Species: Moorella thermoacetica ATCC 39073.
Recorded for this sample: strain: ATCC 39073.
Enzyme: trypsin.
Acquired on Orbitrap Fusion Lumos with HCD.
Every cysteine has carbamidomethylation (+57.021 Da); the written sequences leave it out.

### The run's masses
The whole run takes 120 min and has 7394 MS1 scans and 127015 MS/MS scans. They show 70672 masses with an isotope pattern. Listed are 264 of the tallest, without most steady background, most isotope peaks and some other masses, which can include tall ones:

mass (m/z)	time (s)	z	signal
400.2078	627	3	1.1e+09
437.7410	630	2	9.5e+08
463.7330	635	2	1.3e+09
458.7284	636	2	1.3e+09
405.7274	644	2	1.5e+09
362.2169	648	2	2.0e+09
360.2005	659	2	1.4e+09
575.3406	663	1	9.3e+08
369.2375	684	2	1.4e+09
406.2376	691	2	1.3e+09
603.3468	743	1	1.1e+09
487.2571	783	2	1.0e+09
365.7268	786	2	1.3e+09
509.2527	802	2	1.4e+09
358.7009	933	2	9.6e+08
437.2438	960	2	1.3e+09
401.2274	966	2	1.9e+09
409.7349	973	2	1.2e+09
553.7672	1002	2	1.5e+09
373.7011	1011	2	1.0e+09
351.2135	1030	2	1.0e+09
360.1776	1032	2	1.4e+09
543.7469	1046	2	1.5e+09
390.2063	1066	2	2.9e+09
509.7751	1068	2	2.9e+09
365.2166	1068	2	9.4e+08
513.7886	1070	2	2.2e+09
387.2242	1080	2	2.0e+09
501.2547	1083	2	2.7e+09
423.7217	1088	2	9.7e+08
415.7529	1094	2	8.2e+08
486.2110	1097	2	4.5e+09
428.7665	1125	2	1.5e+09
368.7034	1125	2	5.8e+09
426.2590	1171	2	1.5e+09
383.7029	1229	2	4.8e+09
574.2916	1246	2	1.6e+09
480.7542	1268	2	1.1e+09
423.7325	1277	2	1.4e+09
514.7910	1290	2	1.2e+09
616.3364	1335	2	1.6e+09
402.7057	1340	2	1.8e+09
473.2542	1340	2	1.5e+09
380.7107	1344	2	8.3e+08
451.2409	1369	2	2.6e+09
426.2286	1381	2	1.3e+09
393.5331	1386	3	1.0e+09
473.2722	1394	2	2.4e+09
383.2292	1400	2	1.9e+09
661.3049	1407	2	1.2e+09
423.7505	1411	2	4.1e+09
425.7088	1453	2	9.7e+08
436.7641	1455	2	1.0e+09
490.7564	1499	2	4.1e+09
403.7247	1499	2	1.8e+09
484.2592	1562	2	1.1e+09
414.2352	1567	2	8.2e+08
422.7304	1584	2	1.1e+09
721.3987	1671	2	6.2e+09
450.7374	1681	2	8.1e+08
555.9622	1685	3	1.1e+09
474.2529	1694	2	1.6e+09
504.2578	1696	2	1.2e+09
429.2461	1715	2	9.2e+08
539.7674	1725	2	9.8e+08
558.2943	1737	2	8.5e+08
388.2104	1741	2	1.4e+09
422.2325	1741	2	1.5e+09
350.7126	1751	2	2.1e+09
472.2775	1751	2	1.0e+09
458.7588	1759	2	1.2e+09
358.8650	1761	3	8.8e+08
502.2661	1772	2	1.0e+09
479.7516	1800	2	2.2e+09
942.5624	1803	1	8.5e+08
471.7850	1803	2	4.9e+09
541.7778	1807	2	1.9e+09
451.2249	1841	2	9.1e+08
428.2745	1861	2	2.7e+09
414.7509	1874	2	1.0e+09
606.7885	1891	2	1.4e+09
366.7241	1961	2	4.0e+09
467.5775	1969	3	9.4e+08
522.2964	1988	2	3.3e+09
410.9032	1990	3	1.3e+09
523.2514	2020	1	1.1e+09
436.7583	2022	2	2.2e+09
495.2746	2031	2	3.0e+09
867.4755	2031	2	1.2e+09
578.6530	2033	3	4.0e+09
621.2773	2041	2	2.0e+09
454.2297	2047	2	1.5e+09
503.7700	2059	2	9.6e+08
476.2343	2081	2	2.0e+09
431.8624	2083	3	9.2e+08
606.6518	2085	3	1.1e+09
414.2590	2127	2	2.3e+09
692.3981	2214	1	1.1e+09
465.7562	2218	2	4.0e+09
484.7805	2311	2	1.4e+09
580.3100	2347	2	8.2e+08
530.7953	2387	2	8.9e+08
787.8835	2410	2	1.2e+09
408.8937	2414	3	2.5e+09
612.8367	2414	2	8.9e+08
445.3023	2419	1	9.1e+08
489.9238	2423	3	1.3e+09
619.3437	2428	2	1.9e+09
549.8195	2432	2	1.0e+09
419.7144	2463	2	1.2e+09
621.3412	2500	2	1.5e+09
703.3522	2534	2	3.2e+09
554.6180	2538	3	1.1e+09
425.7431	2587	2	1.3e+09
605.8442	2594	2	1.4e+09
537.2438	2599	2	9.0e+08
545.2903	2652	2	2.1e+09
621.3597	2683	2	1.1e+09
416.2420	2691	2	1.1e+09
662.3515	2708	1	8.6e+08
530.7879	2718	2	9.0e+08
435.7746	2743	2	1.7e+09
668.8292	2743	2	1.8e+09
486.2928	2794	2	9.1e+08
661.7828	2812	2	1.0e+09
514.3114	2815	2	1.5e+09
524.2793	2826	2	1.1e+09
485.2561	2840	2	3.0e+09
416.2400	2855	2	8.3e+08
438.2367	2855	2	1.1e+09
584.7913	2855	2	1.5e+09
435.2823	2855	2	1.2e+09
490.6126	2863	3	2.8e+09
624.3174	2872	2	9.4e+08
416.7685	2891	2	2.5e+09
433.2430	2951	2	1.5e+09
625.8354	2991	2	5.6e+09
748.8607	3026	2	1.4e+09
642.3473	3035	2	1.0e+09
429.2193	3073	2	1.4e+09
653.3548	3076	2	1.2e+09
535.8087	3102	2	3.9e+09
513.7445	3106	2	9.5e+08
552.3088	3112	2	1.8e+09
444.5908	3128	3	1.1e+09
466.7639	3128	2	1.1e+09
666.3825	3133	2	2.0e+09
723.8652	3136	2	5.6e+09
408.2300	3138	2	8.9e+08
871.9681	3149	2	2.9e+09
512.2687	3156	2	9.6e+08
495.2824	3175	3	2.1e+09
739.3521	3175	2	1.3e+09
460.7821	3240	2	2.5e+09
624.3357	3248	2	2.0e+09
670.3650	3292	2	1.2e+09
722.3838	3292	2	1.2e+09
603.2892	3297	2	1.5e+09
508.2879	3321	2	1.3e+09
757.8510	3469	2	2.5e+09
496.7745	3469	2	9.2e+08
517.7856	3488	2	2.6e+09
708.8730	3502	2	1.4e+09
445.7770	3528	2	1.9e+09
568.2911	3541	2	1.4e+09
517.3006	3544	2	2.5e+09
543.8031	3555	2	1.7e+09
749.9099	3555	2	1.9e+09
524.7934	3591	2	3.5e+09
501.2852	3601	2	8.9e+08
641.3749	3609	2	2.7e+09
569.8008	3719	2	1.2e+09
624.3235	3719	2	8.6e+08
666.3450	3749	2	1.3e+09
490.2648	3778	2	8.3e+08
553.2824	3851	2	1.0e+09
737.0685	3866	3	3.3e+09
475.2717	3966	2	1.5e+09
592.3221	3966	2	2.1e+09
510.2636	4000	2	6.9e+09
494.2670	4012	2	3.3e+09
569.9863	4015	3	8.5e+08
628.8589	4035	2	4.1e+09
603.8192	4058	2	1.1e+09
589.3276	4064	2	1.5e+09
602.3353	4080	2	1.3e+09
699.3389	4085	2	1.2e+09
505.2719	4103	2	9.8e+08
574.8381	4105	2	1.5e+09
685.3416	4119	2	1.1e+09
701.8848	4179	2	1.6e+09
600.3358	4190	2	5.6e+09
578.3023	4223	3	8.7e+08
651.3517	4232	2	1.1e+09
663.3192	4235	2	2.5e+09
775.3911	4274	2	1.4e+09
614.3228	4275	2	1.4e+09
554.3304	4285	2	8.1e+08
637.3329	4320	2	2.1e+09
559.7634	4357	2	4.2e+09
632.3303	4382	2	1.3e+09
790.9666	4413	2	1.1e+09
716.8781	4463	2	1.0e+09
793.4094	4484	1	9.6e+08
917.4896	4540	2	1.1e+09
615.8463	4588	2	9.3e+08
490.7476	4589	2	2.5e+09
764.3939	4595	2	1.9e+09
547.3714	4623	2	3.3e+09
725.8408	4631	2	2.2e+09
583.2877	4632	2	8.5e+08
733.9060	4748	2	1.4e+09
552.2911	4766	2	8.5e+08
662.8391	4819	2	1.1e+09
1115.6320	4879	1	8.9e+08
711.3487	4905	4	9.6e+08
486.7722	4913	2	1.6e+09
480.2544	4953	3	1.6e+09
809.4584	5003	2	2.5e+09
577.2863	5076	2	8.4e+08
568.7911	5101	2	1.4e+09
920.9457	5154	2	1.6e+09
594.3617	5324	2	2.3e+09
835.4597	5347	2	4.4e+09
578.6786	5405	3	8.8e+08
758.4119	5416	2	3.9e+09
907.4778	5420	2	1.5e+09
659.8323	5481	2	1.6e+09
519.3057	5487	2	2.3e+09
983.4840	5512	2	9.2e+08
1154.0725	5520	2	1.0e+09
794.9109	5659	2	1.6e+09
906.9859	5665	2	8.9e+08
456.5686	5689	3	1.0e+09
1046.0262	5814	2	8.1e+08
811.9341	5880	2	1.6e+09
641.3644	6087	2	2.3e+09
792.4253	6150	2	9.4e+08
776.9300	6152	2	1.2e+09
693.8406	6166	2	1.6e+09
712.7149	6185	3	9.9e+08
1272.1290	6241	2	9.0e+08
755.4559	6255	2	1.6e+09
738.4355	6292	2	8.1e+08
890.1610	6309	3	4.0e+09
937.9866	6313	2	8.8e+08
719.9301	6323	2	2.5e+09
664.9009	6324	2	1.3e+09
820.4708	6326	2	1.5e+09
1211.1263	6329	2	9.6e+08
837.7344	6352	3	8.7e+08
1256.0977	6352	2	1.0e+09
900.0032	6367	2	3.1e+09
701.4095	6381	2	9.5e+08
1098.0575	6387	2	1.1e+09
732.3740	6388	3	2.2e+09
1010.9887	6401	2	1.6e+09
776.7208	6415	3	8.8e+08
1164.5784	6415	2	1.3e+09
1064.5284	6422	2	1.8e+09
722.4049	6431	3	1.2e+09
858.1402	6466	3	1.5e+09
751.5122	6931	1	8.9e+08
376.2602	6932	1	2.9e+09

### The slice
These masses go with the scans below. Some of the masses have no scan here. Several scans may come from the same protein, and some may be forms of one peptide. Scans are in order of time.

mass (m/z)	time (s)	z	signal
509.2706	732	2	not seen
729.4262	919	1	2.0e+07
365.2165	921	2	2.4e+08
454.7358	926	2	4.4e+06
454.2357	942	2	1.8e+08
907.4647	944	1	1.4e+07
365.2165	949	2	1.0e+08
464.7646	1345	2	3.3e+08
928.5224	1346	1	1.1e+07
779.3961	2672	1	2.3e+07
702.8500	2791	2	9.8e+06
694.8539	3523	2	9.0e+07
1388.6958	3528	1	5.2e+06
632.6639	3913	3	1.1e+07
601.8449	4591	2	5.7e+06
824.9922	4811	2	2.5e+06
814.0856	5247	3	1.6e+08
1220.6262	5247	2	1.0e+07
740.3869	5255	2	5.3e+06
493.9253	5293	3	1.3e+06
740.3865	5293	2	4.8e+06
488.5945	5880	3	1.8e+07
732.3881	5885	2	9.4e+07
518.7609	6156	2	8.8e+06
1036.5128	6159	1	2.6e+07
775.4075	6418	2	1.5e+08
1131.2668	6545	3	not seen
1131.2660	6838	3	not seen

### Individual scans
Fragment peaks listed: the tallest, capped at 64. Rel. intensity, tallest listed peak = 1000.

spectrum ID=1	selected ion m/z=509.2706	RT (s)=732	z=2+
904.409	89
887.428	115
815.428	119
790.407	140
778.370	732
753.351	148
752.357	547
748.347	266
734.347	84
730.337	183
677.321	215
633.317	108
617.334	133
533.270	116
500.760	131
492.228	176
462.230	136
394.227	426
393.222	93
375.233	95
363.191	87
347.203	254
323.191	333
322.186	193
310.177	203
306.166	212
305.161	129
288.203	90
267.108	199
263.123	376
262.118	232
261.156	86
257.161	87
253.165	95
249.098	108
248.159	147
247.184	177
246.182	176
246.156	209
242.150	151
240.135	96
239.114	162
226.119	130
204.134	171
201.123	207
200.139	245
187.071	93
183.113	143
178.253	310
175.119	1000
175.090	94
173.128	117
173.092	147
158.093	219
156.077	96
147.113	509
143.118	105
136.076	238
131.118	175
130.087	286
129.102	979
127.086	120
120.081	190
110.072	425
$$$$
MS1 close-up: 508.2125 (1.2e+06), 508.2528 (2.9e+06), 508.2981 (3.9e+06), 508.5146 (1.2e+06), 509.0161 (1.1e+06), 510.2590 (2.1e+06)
Plausible peptides:
1) IRDEESIR (confident, 98%)
Interpreted peaks: 158.093 = y1-NH3; 175.119 = y1; 253.165 = b2-NH3; 288.203 = y2; 375.233 = y3; 500.760 = parent-NH3++; 633.317 = y5; 730.337 = b6; 748.347 = y6; 887.428 = y7-NH3

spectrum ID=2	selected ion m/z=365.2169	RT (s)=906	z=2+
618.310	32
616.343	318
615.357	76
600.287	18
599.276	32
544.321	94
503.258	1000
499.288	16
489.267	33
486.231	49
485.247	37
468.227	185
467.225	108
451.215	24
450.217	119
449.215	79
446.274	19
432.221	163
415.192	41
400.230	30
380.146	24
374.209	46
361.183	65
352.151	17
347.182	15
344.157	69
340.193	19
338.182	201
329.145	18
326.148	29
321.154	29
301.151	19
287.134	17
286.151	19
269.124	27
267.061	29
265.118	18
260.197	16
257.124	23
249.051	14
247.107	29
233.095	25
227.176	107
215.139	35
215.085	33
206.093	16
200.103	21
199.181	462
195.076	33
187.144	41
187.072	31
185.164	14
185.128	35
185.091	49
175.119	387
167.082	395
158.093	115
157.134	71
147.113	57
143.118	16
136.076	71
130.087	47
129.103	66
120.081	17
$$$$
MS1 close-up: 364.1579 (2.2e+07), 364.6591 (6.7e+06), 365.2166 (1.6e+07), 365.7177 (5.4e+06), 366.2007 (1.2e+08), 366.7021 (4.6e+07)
Plausible peptides:
1) LLAAGER (probable, 90%)
Interpreted peaks: 157.134 = int(LA-CO); 158.093 = y1-NH3; 175.119 = y1; 185.128 = int(LA); 187.072 = int(GE); 199.181 = a2; 200.103 = int(AAG); 227.176 = b2; 286.151 = y2-H2O; 287.134 = y2-NH3; 329.145 = int(AAGE); 344.157 = y3-NH3; 361.183 = y3; 415.192 = y4-NH3; 432.221 = y4; 485.247 = y5-H2O; 486.231 = y5-NH3; 503.258 = y5; 616.343 = y6

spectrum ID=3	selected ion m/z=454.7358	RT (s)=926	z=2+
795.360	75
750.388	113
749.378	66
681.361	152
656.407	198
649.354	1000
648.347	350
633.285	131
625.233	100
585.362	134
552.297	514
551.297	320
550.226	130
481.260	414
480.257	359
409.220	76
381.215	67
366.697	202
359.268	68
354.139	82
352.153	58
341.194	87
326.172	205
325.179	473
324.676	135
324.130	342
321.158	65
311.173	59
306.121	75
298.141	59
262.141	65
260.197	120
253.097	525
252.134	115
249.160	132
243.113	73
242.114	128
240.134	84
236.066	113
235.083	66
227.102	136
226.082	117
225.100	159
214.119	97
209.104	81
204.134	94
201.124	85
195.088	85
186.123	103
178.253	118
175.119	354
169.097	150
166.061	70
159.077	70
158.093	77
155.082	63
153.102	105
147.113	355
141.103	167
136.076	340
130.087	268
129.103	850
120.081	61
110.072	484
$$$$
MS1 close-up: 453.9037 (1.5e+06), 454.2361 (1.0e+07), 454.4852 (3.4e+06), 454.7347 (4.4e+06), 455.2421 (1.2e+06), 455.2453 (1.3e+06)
Plausible peptides:
1) ASTPAAAYR as its M+1 isotope (confident, 99%)
Interpreted peaks: 136.076 = immonium Y; 158.093 = y1-NH3; 159.077 = b2; 175.119 = y1; 242.114 = b3-H2O; 321.158 = y2-NH3; 324.676 = y6++; 325.179 = y6++ isotope; 409.220 = y3; 480.257 = y4; 551.297 = y5; 552.297 = y5 isotope; 648.347 = y6; 649.354 = y6 isotope

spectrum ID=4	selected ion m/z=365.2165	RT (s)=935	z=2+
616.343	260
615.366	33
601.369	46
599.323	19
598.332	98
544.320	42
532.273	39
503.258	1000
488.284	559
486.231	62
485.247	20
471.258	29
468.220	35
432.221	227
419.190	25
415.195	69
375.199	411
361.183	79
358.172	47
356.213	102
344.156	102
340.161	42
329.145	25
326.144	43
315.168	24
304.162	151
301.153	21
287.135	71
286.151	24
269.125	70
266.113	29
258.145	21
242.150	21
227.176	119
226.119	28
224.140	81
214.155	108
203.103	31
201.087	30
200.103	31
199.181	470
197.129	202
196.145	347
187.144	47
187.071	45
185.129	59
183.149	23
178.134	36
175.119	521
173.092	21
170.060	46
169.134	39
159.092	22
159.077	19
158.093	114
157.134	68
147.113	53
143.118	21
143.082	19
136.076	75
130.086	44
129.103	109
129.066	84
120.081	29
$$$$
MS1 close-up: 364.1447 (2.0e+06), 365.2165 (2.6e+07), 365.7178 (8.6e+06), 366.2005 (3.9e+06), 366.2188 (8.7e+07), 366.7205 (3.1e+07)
The same precursor as scan 2 and at about the same time. Shared peaks include scan 2's b2, y1, y3, y4, y5 and y6.
Plausible peptides:
1) LLAAGER (confident, 98%)
Interpreted peaks: 129.066 = int(AG); 143.082 = int(AA); 157.134 = int(LA-CO); 158.093 = y1-NH3; 159.077 = int(GE-CO); 175.119 = y1; 185.129 = int(LA); 187.071 = int(GE); 199.181 = a2; 200.103 = int(AAG); 227.176 = b2; 286.151 = y2-H2O; 287.135 = y2-NH3; 304.162 = y2; 329.145 = int(AAGE); 344.156 = y3-NH3; 356.213 = parent-H2O++; 361.183 = y3; 415.195 = y4-NH3; 432.221 = y4; 485.247 = y5-H2O; 486.231 = y5-NH3; 503.258 = y5; 598.332 = y6-H2O; 616.343 = y6

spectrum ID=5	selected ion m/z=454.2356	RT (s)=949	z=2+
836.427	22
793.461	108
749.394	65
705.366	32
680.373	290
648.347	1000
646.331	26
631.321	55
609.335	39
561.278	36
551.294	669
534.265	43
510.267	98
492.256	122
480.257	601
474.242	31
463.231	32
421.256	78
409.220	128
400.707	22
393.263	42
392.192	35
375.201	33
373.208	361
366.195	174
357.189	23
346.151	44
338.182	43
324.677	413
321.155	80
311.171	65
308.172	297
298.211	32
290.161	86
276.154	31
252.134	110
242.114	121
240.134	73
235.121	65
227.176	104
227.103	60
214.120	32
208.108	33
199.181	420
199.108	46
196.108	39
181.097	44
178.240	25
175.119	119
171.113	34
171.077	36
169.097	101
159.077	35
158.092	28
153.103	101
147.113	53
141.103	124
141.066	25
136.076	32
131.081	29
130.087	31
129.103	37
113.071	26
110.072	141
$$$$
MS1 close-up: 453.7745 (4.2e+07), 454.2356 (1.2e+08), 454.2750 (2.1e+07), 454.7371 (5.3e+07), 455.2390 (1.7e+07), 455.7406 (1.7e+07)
Plausible peptides:
1) ASTPAAAYR (confident, 99%)
Interpreted peaks: 131.081 = a2; 136.076 = immonium Y; 141.066 = b2-H2O; 141.103 = int(PA-CO); 158.092 = y1-NH3; 159.077 = b2; 169.097 = int(PA); 171.113 = int(TP-CO); 175.119 = y1; 181.097 = int(TP-H2O); 199.108 = int(TP); 214.120 = int(AAA); 240.134 = int(PAA); 242.114 = b3-H2O; 276.154 = y5++; 311.171 = int(PAAA); 321.155 = y2-NH3; 324.677 = y6++; 338.182 = y2; 366.195 = y7-H2O++; 375.201 = y7++; 392.192 = y3-NH3; 409.220 = y3; 463.231 = y4-NH3; 480.257 = y4; 534.265 = y5-NH3; 551.294 = y5; 631.321 = y6-NH3; 648.347 = y6; 749.394 = y7; 836.427 = y8
Probable co-eluting peptide: LLAVHPEK (2+), giving 147.113 = y1; 227.176 = b2; 298.211 = b3; 373.208 = y3; 510.267 = y4; 609.335 = y5; 680.373 = y6; 793.461 = y7

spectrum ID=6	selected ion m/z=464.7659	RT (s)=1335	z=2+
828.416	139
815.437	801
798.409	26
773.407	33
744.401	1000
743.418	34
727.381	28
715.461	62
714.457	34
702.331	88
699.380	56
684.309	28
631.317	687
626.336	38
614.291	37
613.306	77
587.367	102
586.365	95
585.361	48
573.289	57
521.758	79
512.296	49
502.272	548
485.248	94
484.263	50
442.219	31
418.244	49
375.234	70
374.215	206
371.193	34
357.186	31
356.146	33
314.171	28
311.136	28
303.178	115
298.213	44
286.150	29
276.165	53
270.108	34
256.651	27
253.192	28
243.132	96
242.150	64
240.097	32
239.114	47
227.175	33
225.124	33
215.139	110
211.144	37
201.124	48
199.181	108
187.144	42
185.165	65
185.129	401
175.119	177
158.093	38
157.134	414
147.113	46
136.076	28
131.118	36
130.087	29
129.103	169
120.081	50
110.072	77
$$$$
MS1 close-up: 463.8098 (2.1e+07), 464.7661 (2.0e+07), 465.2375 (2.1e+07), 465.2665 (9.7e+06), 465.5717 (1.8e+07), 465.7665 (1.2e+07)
Plausible peptides:
1) IALEQAGAR (confident, 99%)
Interpreted peaks: 157.134 = a2; 158.093 = y1-NH3; 175.119 = y1; 185.129 = b2; 215.139 = int(LE-CO); 225.124 = int(LE-H2O); 243.132 = int(LE); 286.150 = y3-NH3; 298.213 = b3; 303.178 = y3; 314.171 = int(ALE); 357.186 = y4-NH3; 371.193 = int(LEQ); 374.215 = y4; 485.248 = y5-NH3; 502.272 = y5; 613.306 = y6-H2O; 614.291 = y6-NH3; 631.317 = y6; 727.381 = y7-NH3; 744.401 = y7; 798.409 = y8-NH3; 815.437 = y8
Probable co-eluting peptide: HTIPGDFNHVTR (3+), giving 239.114 = b2; 276.165 = y2; 375.234 = y3; 512.296 = y4; 626.336 = y5; 773.407 = y6

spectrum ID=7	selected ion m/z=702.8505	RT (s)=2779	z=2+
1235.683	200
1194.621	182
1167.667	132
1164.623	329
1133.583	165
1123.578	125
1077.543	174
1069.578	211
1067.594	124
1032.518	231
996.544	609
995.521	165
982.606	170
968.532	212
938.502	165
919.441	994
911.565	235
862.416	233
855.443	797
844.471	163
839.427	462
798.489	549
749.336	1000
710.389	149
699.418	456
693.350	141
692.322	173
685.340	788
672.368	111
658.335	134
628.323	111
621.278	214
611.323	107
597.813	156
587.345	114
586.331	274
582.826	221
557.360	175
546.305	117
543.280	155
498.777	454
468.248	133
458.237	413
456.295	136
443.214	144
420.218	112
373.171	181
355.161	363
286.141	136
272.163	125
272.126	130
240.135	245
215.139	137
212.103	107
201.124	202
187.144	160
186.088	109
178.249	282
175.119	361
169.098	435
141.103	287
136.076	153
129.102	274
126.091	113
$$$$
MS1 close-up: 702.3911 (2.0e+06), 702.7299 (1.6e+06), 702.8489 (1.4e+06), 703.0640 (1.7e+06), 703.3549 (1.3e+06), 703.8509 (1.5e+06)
Plausible peptides:
1) DGVTLGIGAGQM[Oxidation]NR (confident, 99%)
Interpreted peaks: 175.119 = y1; 186.088 = int(GAG); 272.126 = b3; 355.161 = b4-H2O; 373.171 = b4; 468.248 = b5-H2O; 543.280 = b6; 621.278 = y5; 685.340 = y7-CH4SO; 692.322 = y6; 749.336 = y7; 855.443 = y9-CH4SO; 862.416 = y8; 919.441 = y9; 968.532 = y10-CH4SO; 1032.518 = y10; 1069.578 = y11-CH4SO; 1133.583 = y11

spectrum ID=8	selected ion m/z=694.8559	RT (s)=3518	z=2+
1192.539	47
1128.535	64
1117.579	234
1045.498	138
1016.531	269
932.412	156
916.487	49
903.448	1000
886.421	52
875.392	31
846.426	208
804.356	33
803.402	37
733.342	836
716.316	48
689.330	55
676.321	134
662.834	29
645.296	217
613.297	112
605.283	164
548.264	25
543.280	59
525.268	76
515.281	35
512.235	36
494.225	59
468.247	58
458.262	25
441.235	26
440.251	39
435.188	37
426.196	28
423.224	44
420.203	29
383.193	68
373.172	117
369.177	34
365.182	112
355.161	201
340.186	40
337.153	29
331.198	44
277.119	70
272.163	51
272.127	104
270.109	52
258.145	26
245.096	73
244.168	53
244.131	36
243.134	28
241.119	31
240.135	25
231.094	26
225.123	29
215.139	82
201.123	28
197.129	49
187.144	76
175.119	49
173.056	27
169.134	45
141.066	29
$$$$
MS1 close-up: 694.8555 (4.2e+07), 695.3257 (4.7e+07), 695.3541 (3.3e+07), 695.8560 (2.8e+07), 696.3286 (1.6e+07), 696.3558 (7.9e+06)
Against scan 7, this peptide measures about 15.99 Da lighter. Shared peaks include scan 7's b3, b4, b6 and y1. Shifted by that mass: scan 7's y5 to 605.283, y6 to 676.321, y7 to 733.342, y8 to 846.426, y9 to 903.448.
Plausible peptides:
1) DGVTLGIGAGQMNR (probable, 90%)
Interpreted peaks: 173.056 = b2; 175.119 = y1; 187.144 = int(TL-CO); 201.123 = int(VT); 215.139 = int(TL); 240.135 = int(GVT-H2O); 244.131 = a3; 258.145 = int(GVT); 272.127 = b3; 272.163 = int(TLG); 355.161 = b4-H2O; 373.172 = b4; 420.203 = y3; 468.247 = b5-H2O; 515.281 = a6; 525.268 = b6-H2O; 543.280 = b6; 548.264 = y4; 605.283 = y5; 676.321 = y6; 716.316 = y7-NH3; 733.342 = y7; 846.426 = y8; 886.421 = y9-NH3; 903.448 = y9; 1016.531 = y10; 1117.579 = y11
Probable co-eluting peptide: VPM[Oxidation]LGADGWDSPK (2+), giving 197.129 = b2; 244.168 = y2; 331.198 = y3; 689.330 = y6; 804.356 = y7; 875.392 = y8; 932.412 = y9; 1045.498 = y10; 1192.539 = y11

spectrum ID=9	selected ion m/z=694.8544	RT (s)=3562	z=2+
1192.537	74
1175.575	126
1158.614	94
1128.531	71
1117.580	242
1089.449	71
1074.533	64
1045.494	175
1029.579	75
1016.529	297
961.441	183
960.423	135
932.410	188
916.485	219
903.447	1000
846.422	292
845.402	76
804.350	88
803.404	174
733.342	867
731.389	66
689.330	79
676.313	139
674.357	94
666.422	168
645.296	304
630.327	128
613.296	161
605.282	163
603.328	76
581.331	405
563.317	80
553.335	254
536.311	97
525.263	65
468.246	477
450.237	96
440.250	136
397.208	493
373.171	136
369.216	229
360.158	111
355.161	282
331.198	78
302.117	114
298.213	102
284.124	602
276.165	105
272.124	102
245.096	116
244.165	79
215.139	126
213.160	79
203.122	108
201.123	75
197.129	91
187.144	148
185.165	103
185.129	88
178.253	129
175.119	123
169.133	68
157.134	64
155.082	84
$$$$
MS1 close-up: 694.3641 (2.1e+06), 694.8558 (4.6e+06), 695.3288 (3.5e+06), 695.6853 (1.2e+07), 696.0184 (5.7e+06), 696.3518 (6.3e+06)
The same precursor as scan 8. Shared peaks include that scan's y1, y5, y6, y7, y8, y9, y10 and y11.
Plausible peptides:
1) DGVTLGIGAGQMNR (confident, 99%)
Interpreted peaks: 175.119 = y1; 272.124 = b3; 355.161 = b4-H2O; 373.171 = b4; 468.246 = b5-H2O; 525.263 = b6-H2O; 605.282 = y5; 676.313 = y6; 733.342 = y7; 846.422 = y8; 903.447 = y9; 1016.529 = y10; 1117.580 = y11
Probable co-eluting peptide: VPM[Oxidation]LGADGWDSPK (2+), giving 197.129 = b2; 244.165 = y2; 331.198 = y3; 689.330 = y6; 804.350 = y7; 932.410 = y9; 1045.494 = y10; 1192.537 = y11

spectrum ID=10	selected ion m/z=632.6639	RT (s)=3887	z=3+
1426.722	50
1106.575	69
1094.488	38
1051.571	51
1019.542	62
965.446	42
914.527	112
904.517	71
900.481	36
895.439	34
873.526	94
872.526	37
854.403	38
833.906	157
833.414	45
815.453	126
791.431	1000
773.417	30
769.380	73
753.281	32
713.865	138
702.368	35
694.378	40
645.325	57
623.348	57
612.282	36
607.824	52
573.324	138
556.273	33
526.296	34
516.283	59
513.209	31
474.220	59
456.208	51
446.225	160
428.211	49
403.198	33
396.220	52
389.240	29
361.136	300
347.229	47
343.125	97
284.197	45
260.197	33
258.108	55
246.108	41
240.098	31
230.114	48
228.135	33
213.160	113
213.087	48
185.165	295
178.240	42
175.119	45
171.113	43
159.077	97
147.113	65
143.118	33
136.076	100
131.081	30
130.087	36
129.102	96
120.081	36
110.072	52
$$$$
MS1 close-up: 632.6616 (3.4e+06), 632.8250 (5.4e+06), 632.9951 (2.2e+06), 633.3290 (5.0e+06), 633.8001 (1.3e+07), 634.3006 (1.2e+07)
Plausible peptides:
1) LVQEPDYHVLEPESLK (confident, 99%)
Interpreted peaks: 110.072 = immonium H; 129.102 = y1-H2O; 130.087 = y1-NH3; 136.076 = immonium Y; 147.113 = y1; 185.165 = a2; 213.160 = b2; 260.197 = y2; 347.229 = y3; 513.209 = int(PDYH); 526.296 = y9++; 573.324 = y5; 607.824 = y10++; 612.282 = int(PDYHV); 702.368 = y6; 713.865 = y12++; 769.380 = y13-H2O++; 815.453 = y7; 833.414 = y14-H2O++; 833.906 = y14-NH3++; 914.527 = y8; 965.446 = b8-NH3; 1051.571 = y9; 1426.722 = y12

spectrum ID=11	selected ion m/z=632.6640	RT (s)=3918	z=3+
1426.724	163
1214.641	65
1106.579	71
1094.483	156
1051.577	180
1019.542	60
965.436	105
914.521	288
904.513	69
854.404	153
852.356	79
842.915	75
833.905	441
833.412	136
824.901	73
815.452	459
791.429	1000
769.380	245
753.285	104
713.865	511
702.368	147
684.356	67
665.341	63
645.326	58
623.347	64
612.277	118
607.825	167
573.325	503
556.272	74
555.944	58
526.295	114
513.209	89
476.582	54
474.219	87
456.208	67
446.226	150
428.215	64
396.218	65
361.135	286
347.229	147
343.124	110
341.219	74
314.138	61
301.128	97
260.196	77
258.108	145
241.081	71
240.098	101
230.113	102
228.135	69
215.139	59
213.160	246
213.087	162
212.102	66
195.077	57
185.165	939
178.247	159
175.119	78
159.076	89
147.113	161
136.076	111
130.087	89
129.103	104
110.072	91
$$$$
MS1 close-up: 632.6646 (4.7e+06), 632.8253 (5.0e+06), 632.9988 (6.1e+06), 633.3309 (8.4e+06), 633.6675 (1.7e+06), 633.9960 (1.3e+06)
The same precursor as scan 10. The peaks in common include that scan's y6, y7, y8, y9, y9++, y10++, y12 and y12++.
Plausible peptides:
1) LVQEPDYHVLEPESLK (confident, 99%)
Interpreted peaks: 110.072 = immonium H; 129.103 = y1-H2O; 130.087 = y1-NH3; 136.076 = immonium Y; 147.113 = y1; 185.165 = a2; 213.087 = int(PD); 213.160 = b2; 228.135 = int(VQ); 230.113 = int(QE-CO); 240.098 = int(QE-H2O); 258.108 = int(QE); 260.196 = y2; 301.128 = int(YH); 314.138 = int(PES); 341.219 = b3; 347.229 = y3; 513.209 = int(PDYH); 526.295 = y9++; 573.325 = y5; 607.825 = y10++; 612.277 = int(PDYHV); 665.341 = y11++; 684.356 = y6-H2O; 702.368 = y6; 713.865 = y12++; 769.380 = y13-H2O++; 815.452 = y7; 833.412 = y14-H2O++; 833.905 = y14-NH3++; 914.521 = y8; 965.436 = b8-NH3; 1051.577 = y9; 1214.641 = y10; 1426.724 = y12

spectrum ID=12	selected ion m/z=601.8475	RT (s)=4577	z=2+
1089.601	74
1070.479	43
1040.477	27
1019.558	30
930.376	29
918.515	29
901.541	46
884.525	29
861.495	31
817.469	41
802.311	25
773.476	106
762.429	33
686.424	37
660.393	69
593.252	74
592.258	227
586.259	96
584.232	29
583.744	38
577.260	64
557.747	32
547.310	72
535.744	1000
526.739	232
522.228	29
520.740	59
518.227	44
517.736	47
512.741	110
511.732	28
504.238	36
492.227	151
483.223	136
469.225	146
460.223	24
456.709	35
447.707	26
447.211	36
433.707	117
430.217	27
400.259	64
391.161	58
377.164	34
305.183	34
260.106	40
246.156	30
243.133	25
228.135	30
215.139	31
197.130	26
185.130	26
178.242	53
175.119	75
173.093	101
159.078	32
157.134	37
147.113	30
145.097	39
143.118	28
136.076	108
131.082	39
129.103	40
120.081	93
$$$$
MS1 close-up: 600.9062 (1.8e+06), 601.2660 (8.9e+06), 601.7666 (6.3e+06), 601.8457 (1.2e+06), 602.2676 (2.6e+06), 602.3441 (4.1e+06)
Plausible peptides:
1) LGMQLILEGTK (probable, 90%)
Interpreted peaks: 129.103 = y1-H2O; 143.118 = a2; 147.113 = y1; 305.183 = y3; 430.217 = b4; 547.310 = y5; 660.393 = y6; 773.476 = y7; 901.541 = y8; 1089.601 = y10
Probable co-eluting peptide: ALTTMGILEVR (2+), giving 175.119 = y1; 185.130 = b2; 686.424 = y6; 817.469 = y7; 918.515 = y8; 1019.558 = y9

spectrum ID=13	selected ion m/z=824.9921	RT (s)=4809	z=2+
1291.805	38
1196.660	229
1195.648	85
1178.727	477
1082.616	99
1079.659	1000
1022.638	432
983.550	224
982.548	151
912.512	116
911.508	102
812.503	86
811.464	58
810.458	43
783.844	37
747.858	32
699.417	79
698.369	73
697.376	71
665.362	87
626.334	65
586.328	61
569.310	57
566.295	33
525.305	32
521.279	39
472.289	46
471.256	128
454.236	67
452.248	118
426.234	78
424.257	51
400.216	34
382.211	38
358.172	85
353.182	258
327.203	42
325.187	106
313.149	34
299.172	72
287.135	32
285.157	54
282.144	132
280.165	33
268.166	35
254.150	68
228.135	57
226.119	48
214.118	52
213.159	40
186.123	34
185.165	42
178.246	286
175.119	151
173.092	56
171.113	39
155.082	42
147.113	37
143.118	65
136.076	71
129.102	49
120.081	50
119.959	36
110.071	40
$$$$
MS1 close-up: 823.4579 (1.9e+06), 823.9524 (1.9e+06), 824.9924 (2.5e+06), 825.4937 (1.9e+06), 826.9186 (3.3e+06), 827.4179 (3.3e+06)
Plausible peptides:
1) ATANLVGPIIINPTVR (confident, 99%)
Interpreted peaks: 155.082 = b2-H2O; 173.092 = b2; 175.119 = y1; 185.165 = int(LV-CO); 213.159 = int(LV); 226.119 = b3-H2O; 228.135 = int(NL); 254.150 = int(VGP); 268.166 = int(GPI); 287.135 = int(TAN); 299.172 = int(ANL); 313.149 = int(NPT); 325.187 = int(INP); 327.203 = int(NLV); 358.172 = b4; 426.234 = int(INPT); 454.236 = b5-NH3; 471.256 = b5; 472.289 = y4; 569.310 = y5-NH3; 586.328 = y5; 699.417 = y6; 812.503 = y7; 1022.638 = y9; 1079.659 = y10; 1178.727 = y11; 1291.805 = y12

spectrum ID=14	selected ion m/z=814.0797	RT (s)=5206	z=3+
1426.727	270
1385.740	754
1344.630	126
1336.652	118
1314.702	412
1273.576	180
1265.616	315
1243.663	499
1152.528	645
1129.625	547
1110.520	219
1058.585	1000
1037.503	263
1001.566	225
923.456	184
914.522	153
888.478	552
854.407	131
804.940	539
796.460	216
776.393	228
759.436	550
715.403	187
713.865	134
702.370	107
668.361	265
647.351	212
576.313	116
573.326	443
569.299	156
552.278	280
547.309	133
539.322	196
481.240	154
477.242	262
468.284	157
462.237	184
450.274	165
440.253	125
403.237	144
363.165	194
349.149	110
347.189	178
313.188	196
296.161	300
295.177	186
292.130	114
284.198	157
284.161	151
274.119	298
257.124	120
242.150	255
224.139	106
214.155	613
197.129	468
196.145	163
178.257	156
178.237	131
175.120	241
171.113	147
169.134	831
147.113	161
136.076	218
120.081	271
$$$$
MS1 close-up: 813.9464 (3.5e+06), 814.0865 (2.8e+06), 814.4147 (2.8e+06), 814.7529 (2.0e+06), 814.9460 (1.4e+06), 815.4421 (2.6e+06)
Relative to scan 11, this peptide measures about 544.25 Da heavier. Shared peaks include scan 11's y1, y5, y6, y8, y12 and y12++.
Plausible peptides:
1) PVSGGFLVQEPDYHVLEPESLK (likely, 75%)
Interpreted peaks: 120.081 = immonium F; 136.076 = immonium Y; 147.113 = y1; 169.134 = a2; 197.129 = b2; 284.161 = b3; 573.326 = y5; 702.370 = y6; 713.865 = y12++; 914.522 = y8; 1426.727 = y12

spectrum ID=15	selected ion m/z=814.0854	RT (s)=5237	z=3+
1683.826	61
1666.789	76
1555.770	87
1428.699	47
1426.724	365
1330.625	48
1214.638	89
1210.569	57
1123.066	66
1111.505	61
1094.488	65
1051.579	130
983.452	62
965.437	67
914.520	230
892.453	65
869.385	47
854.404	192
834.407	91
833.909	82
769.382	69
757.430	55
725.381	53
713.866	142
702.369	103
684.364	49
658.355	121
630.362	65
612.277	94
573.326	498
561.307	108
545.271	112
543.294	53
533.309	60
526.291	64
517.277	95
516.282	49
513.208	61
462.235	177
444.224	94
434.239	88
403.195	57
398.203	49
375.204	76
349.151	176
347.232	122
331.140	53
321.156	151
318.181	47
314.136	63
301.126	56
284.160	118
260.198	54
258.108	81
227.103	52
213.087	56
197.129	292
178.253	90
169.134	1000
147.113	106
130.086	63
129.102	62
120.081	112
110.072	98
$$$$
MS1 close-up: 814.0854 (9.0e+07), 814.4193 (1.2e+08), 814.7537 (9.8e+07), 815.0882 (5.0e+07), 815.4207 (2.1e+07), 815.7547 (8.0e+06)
Compared with scan 11, the neutral mass is about 544.26 Da heavier. Recurring here: scan 11's y5, y6, y8, y9, y9++, y10, y12 and y12++. Shifted by that mass: scan 11's b2 to 757.430 (b8 here).
Plausible peptides:
1) PVSGGFLVQEPDYHVLEPESLK (confident, 99%)
Interpreted peaks: 110.072 = immonium H; 120.081 = immonium F; 129.102 = y1-H2O; 130.086 = y1-NH3; 147.113 = y1; 169.134 = a2; 197.129 = b2; 213.087 = int(PD); 227.103 = int(EP); 258.108 = int(QE); 260.198 = y2; 284.160 = b3; 314.136 = int(PES); 318.181 = int(GFL); 347.232 = y3; 349.151 = int(SGGF); 375.204 = int(GGFL); 398.203 = b5; 513.208 = int(PDYH); 517.277 = a6; 526.291 = y9++; 545.271 = b6; 573.326 = y5; 612.277 = int(PDYHV); 630.362 = a7; 658.355 = b7; 684.364 = y6-H2O; 702.369 = y6; 713.866 = y12++; 757.430 = b8; 769.382 = y13-H2O++; 833.909 = y14-NH3++; 834.407 = y14-NH3++ isotope; 914.520 = y8; 1051.579 = y9; 1214.638 = y10; 1426.724 = y12; 1555.770 = y13; 1666.789 = y14-NH3; 1683.826 = y14

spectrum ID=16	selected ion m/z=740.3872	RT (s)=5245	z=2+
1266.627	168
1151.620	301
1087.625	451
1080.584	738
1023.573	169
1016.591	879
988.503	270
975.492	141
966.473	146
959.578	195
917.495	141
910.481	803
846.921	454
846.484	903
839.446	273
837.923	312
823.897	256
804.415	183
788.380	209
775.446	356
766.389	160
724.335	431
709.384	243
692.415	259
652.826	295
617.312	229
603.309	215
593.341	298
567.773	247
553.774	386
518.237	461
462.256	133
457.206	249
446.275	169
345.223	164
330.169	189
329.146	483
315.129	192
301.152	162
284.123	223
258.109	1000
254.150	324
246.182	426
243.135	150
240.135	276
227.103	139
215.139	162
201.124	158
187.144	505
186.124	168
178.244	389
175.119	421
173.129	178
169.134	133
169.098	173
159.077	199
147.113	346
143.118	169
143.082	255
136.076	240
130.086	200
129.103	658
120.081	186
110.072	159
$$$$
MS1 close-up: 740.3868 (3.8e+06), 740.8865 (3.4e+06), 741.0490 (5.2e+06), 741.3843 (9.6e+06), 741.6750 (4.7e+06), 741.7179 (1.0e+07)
Plausible peptides:
1) AADAAGIAM[Oxidation]VFTGIR (confident, 99%)
Interpreted peaks: 120.081 = immonium F; 143.082 = b2; 175.119 = y1; 258.109 = b3; 301.152 = a4; 315.129 = int(DAAG); 329.146 = b4; 345.223 = y3; 446.275 = y4; 457.206 = b6; 593.341 = y5; 692.415 = y6; 775.446 = y7-CH4SO; 839.446 = y7; 846.484 = y8-CH4SO; 910.481 = y8; 1016.591 = y10-CH4SO; 1023.573 = y9; 1080.584 = y10; 1087.625 = y11-CH4SO; 1151.620 = y11

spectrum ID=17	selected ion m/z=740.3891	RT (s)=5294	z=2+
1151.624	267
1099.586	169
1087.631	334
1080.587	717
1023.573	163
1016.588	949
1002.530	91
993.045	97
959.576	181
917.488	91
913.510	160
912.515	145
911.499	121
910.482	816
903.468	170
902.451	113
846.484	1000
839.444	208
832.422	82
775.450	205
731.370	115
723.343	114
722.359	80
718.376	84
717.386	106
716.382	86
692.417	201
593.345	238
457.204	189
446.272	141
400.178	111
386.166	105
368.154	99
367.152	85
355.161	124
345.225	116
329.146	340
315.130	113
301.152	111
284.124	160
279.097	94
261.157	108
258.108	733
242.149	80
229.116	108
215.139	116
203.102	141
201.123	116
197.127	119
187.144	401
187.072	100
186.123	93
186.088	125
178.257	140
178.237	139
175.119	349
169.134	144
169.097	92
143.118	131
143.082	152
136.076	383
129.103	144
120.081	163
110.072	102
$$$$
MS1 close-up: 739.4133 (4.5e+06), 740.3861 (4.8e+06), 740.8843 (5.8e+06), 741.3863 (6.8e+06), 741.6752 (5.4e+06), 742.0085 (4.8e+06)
Same precursor as scan 16. The peaks in common include scan 16's y3, y4, y5, y7, y8, y9, y10 and y11.
Plausible peptides:
1) AADAAGIAM[Oxidation]VFTGIR (confident, 99%)
Interpreted peaks: 120.081 = immonium F; 143.082 = b2; 175.119 = y1; 242.149 = int(AGI); 258.108 = b3; 301.152 = a4; 315.130 = int(DAAG); 329.146 = b4; 345.225 = y3; 446.272 = y4; 457.204 = b6; 593.345 = y5; 775.450 = y7-CH4SO; 839.444 = y7; 846.484 = y8-CH4SO; 910.482 = y8; 1016.588 = y10-CH4SO; 1023.573 = y9; 1080.587 = y10; 1087.631 = y11-CH4SO; 1151.624 = y11

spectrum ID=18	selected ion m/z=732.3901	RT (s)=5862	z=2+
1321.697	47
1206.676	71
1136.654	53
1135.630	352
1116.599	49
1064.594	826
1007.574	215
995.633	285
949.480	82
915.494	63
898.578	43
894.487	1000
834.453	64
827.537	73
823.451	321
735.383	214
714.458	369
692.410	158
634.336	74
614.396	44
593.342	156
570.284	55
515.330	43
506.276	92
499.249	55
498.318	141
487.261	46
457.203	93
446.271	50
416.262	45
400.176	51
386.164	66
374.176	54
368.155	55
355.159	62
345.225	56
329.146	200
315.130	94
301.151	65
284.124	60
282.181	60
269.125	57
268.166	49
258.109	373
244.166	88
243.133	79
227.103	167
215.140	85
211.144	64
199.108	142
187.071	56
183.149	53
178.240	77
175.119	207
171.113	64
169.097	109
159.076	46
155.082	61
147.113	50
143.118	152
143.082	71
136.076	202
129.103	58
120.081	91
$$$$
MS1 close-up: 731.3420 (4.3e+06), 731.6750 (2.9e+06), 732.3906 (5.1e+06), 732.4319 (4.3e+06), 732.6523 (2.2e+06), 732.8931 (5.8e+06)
Relative to scan 16, the neutral mass is about 15.99 Da lighter. Recurring here: that scan's b3, b4, b6, y1, y3, y4, y5 and y6. Shifted by that mass: scan 16's y7 to 823.451, y8 to 894.487, y9 to 1007.574, y10 to 1064.594, y11 to 1135.630.
Plausible peptides:
1) AADAAGIAMVFTGIR (confident, 99%)
Interpreted peaks: 120.081 = immonium F; 143.082 = b2; 143.118 = int(GI-CO); 159.076 = int(TG); 171.113 = int(GI); 175.119 = y1; 187.071 = int(AD); 258.109 = b3; 301.151 = a4; 315.130 = int(DAAG); 329.146 = b4; 345.225 = y3; 446.271 = y4; 457.203 = b6; 570.284 = b7; 593.342 = y5; 692.410 = y6; 823.451 = y7; 894.487 = y8; 1007.574 = y9; 1064.594 = y10; 1135.630 = y11; 1206.676 = y12; 1321.697 = y13
Probable co-eluting peptide: LEPEPALPPLIFK (2+), giving 147.113 = y1; 243.133 = b2; 714.458 = y6; 827.537 = y7; 898.578 = y8; 995.633 = y9

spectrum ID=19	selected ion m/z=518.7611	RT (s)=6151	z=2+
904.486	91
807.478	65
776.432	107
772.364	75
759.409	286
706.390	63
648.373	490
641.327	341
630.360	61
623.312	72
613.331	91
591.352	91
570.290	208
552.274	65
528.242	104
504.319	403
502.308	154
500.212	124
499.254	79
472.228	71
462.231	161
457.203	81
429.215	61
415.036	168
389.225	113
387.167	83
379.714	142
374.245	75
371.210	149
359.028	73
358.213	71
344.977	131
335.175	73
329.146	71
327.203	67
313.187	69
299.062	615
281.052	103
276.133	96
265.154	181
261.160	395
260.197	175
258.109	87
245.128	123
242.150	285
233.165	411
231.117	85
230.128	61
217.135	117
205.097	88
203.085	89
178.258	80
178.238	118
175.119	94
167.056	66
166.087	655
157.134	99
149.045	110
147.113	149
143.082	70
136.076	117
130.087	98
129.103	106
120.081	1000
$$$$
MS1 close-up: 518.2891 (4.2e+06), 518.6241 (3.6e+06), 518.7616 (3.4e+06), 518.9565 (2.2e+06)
Compared with scan 18, this peptide measures about 427.26 Da lighter. Recurring here: that scan's b2, b3, b4, b6 and b7. Moved by the same mass: scan 18's y5 to 166.087 (y1 here), y6 to 265.154 (y2 here).
Plausible peptides:
1) AADAAGIAMVF (confident, 99%)
Interpreted peaks: 120.081 = immonium F; 143.082 = b2; 166.087 = y1; 242.150 = int(AGI); 258.109 = b3; 265.154 = y2; 313.187 = int(AAGI); 329.146 = b4; 457.203 = b6; 552.274 = b7-H2O; 570.290 = b7; 613.331 = a8; 623.312 = b8-H2O; 641.327 = b8; 772.364 = b9

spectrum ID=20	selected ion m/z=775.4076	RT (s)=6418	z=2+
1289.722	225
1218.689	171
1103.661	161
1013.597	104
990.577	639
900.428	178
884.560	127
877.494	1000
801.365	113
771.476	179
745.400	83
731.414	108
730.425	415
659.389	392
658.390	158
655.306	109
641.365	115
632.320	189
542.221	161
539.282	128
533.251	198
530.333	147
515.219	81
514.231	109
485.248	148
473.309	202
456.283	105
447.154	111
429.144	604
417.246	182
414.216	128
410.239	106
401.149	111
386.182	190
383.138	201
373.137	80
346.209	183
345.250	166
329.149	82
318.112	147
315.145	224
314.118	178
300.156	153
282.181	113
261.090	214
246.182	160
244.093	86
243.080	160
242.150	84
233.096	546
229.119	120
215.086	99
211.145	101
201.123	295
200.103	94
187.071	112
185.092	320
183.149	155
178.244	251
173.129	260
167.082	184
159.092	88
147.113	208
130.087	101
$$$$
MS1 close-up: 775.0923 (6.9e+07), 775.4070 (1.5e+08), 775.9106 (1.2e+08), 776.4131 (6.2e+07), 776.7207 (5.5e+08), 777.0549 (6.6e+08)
Plausible peptides:
1) EMADLLFAWQVVK (confident, 99%)
Interpreted peaks: 130.087 = y1-NH3; 147.113 = y1; 159.092 = immonium W; 187.071 = int(AD); 201.123 = int(DL-CO); 229.119 = int(DL); 233.096 = a2; 243.080 = b2-H2O; 246.182 = y2; 261.090 = b2; 300.156 = int(ADL); 314.118 = b3-H2O; 315.145 = int(WQ); 318.112 = int(MAD); 345.250 = y3; 386.182 = int(AWQ); 414.216 = int(WQV); 429.144 = b4-H2O; 447.154 = b4; 456.283 = y4-NH3; 473.309 = y4; 485.248 = int(AWQV); 533.251 = int(FAWQ); 655.306 = b6-H2O; 659.389 = y5; 730.425 = y6; 877.494 = y7; 990.577 = y8; 1103.661 = y9; 1218.689 = y10; 1289.722 = y11

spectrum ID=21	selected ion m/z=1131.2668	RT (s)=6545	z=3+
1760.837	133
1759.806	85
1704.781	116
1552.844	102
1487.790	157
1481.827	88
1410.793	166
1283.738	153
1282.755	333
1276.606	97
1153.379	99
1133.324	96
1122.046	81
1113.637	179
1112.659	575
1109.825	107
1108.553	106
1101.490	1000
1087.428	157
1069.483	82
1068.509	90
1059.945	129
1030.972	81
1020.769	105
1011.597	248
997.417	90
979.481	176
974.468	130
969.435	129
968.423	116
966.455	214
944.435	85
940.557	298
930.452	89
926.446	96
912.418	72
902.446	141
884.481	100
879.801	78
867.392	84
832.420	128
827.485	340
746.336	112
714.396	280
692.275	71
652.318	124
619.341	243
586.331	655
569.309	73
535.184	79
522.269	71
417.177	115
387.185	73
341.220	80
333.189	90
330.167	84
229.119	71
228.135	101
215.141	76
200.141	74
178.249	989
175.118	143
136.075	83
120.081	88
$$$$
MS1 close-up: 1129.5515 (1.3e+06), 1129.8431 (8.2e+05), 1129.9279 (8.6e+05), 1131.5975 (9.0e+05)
Plausible peptides:
1) GAVLASDAFFPFGDTVELAAGAGITAIIQPGGSIR as its M+2 isotope (probable, 90%)
Interpreted peaks: 120.081 = immonium F; 175.118 = y1; 200.141 = a3; 228.135 = b3; 330.167 = int(TVE); 341.220 = b4; 417.177 = int(PFGD); 569.309 = y6-NH3; 586.331 = y6; 714.396 = y7; 827.485 = y8; 832.420 = b9; 940.557 = y9; 979.481 = b10; 1011.597 = y10; 1112.659 = y11; 1282.755 = y13; 1410.793 = y15; 1481.827 = y16

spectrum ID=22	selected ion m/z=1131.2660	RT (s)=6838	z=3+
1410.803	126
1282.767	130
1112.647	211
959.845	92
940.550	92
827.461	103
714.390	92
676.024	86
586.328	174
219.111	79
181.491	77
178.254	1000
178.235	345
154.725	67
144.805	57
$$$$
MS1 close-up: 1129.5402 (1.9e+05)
Plausible peptides:
1) GAVLASDAFFPFGDTVELAAGAGITAIIQPGGSIR as its M+2 isotope (possible, 60%)
Interpreted peaks: 586.328 = y6; 714.390 = y7; 827.461 = y8; 940.550 = y9; 1112.647 = y11; 1282.767 = y13; 1410.803 = y15

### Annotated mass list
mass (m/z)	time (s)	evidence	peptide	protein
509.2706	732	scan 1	IRDEESIR	purH
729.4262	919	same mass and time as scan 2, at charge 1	LLAAGER	purH
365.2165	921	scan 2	LLAAGER	purH
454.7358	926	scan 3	ASTPAAAYR as its M+1 isotope	purH
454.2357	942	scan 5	ASTPAAAYR	purH
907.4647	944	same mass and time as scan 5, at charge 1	ASTPAAAYR	purH
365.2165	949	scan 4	LLAAGER	purH
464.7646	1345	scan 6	IALEQAGAR	purH
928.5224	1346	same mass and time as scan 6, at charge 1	IALEQAGAR	purH
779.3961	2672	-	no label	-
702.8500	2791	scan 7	DGVTLGIGAGQM[Oxidation]NR	purH
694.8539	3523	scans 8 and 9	DGVTLGIGAGQMNR	purH
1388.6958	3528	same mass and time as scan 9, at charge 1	DGVTLGIGAGQMNR	purH
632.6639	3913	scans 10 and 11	LVQEPDYHVLEPESLK	purH
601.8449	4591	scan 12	LGMQLILEGTK	fliW
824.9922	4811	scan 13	ATANLVGPIIINPTVR	fliW
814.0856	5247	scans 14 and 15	PVSGGFLVQEPDYHVLEPESLK	purH
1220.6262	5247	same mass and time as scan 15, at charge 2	PVSGGFLVQEPDYHVLEPESLK	purH
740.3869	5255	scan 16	AADAAGIAM[Oxidation]VFTGIR	purH
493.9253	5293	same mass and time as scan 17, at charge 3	AADAAGIAM[Oxidation]VFTGIR	purH
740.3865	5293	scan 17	AADAAGIAM[Oxidation]VFTGIR	purH
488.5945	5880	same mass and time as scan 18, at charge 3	AADAAGIAMVFTGIR	purH
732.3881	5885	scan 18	AADAAGIAMVFTGIR	purH
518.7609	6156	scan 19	AADAAGIAMVF	purH
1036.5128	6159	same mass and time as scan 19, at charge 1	AADAAGIAMVF	purH
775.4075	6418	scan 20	EMADLLFAWQVVK	purH
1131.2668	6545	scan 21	GAVLASDAFFPFGDTVELAAGAGITAIIQPGGSIR as its M+2 isotope	purH
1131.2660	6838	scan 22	GAVLASDAFFPFGDTVELAAGAGITAIIQPGGSIR as its M+2 isotope (uncertain)	purH, if the peptide is right

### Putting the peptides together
- Scans 1, 2, 3, 4, 5, 6, 7, 8, 9, 10, 11, 15, 16, 17, 18, 19, 20 and 21: 11 peptides of Bifunctional purine biosynthesis protein PurH (purH, Q2RGU9). These scans cover residues 284-292, 350-356, 368-389, 400-412, 424-437, 443-451 and 454-509 of its 513 residues. Scans 14 and 22 may belong here too.
- Scans 12 and 13: 2 peptides of Flagellar assembly factor FliW (fliW, Q2RKH2). These scans cover residues 106-132 of its 158 residues.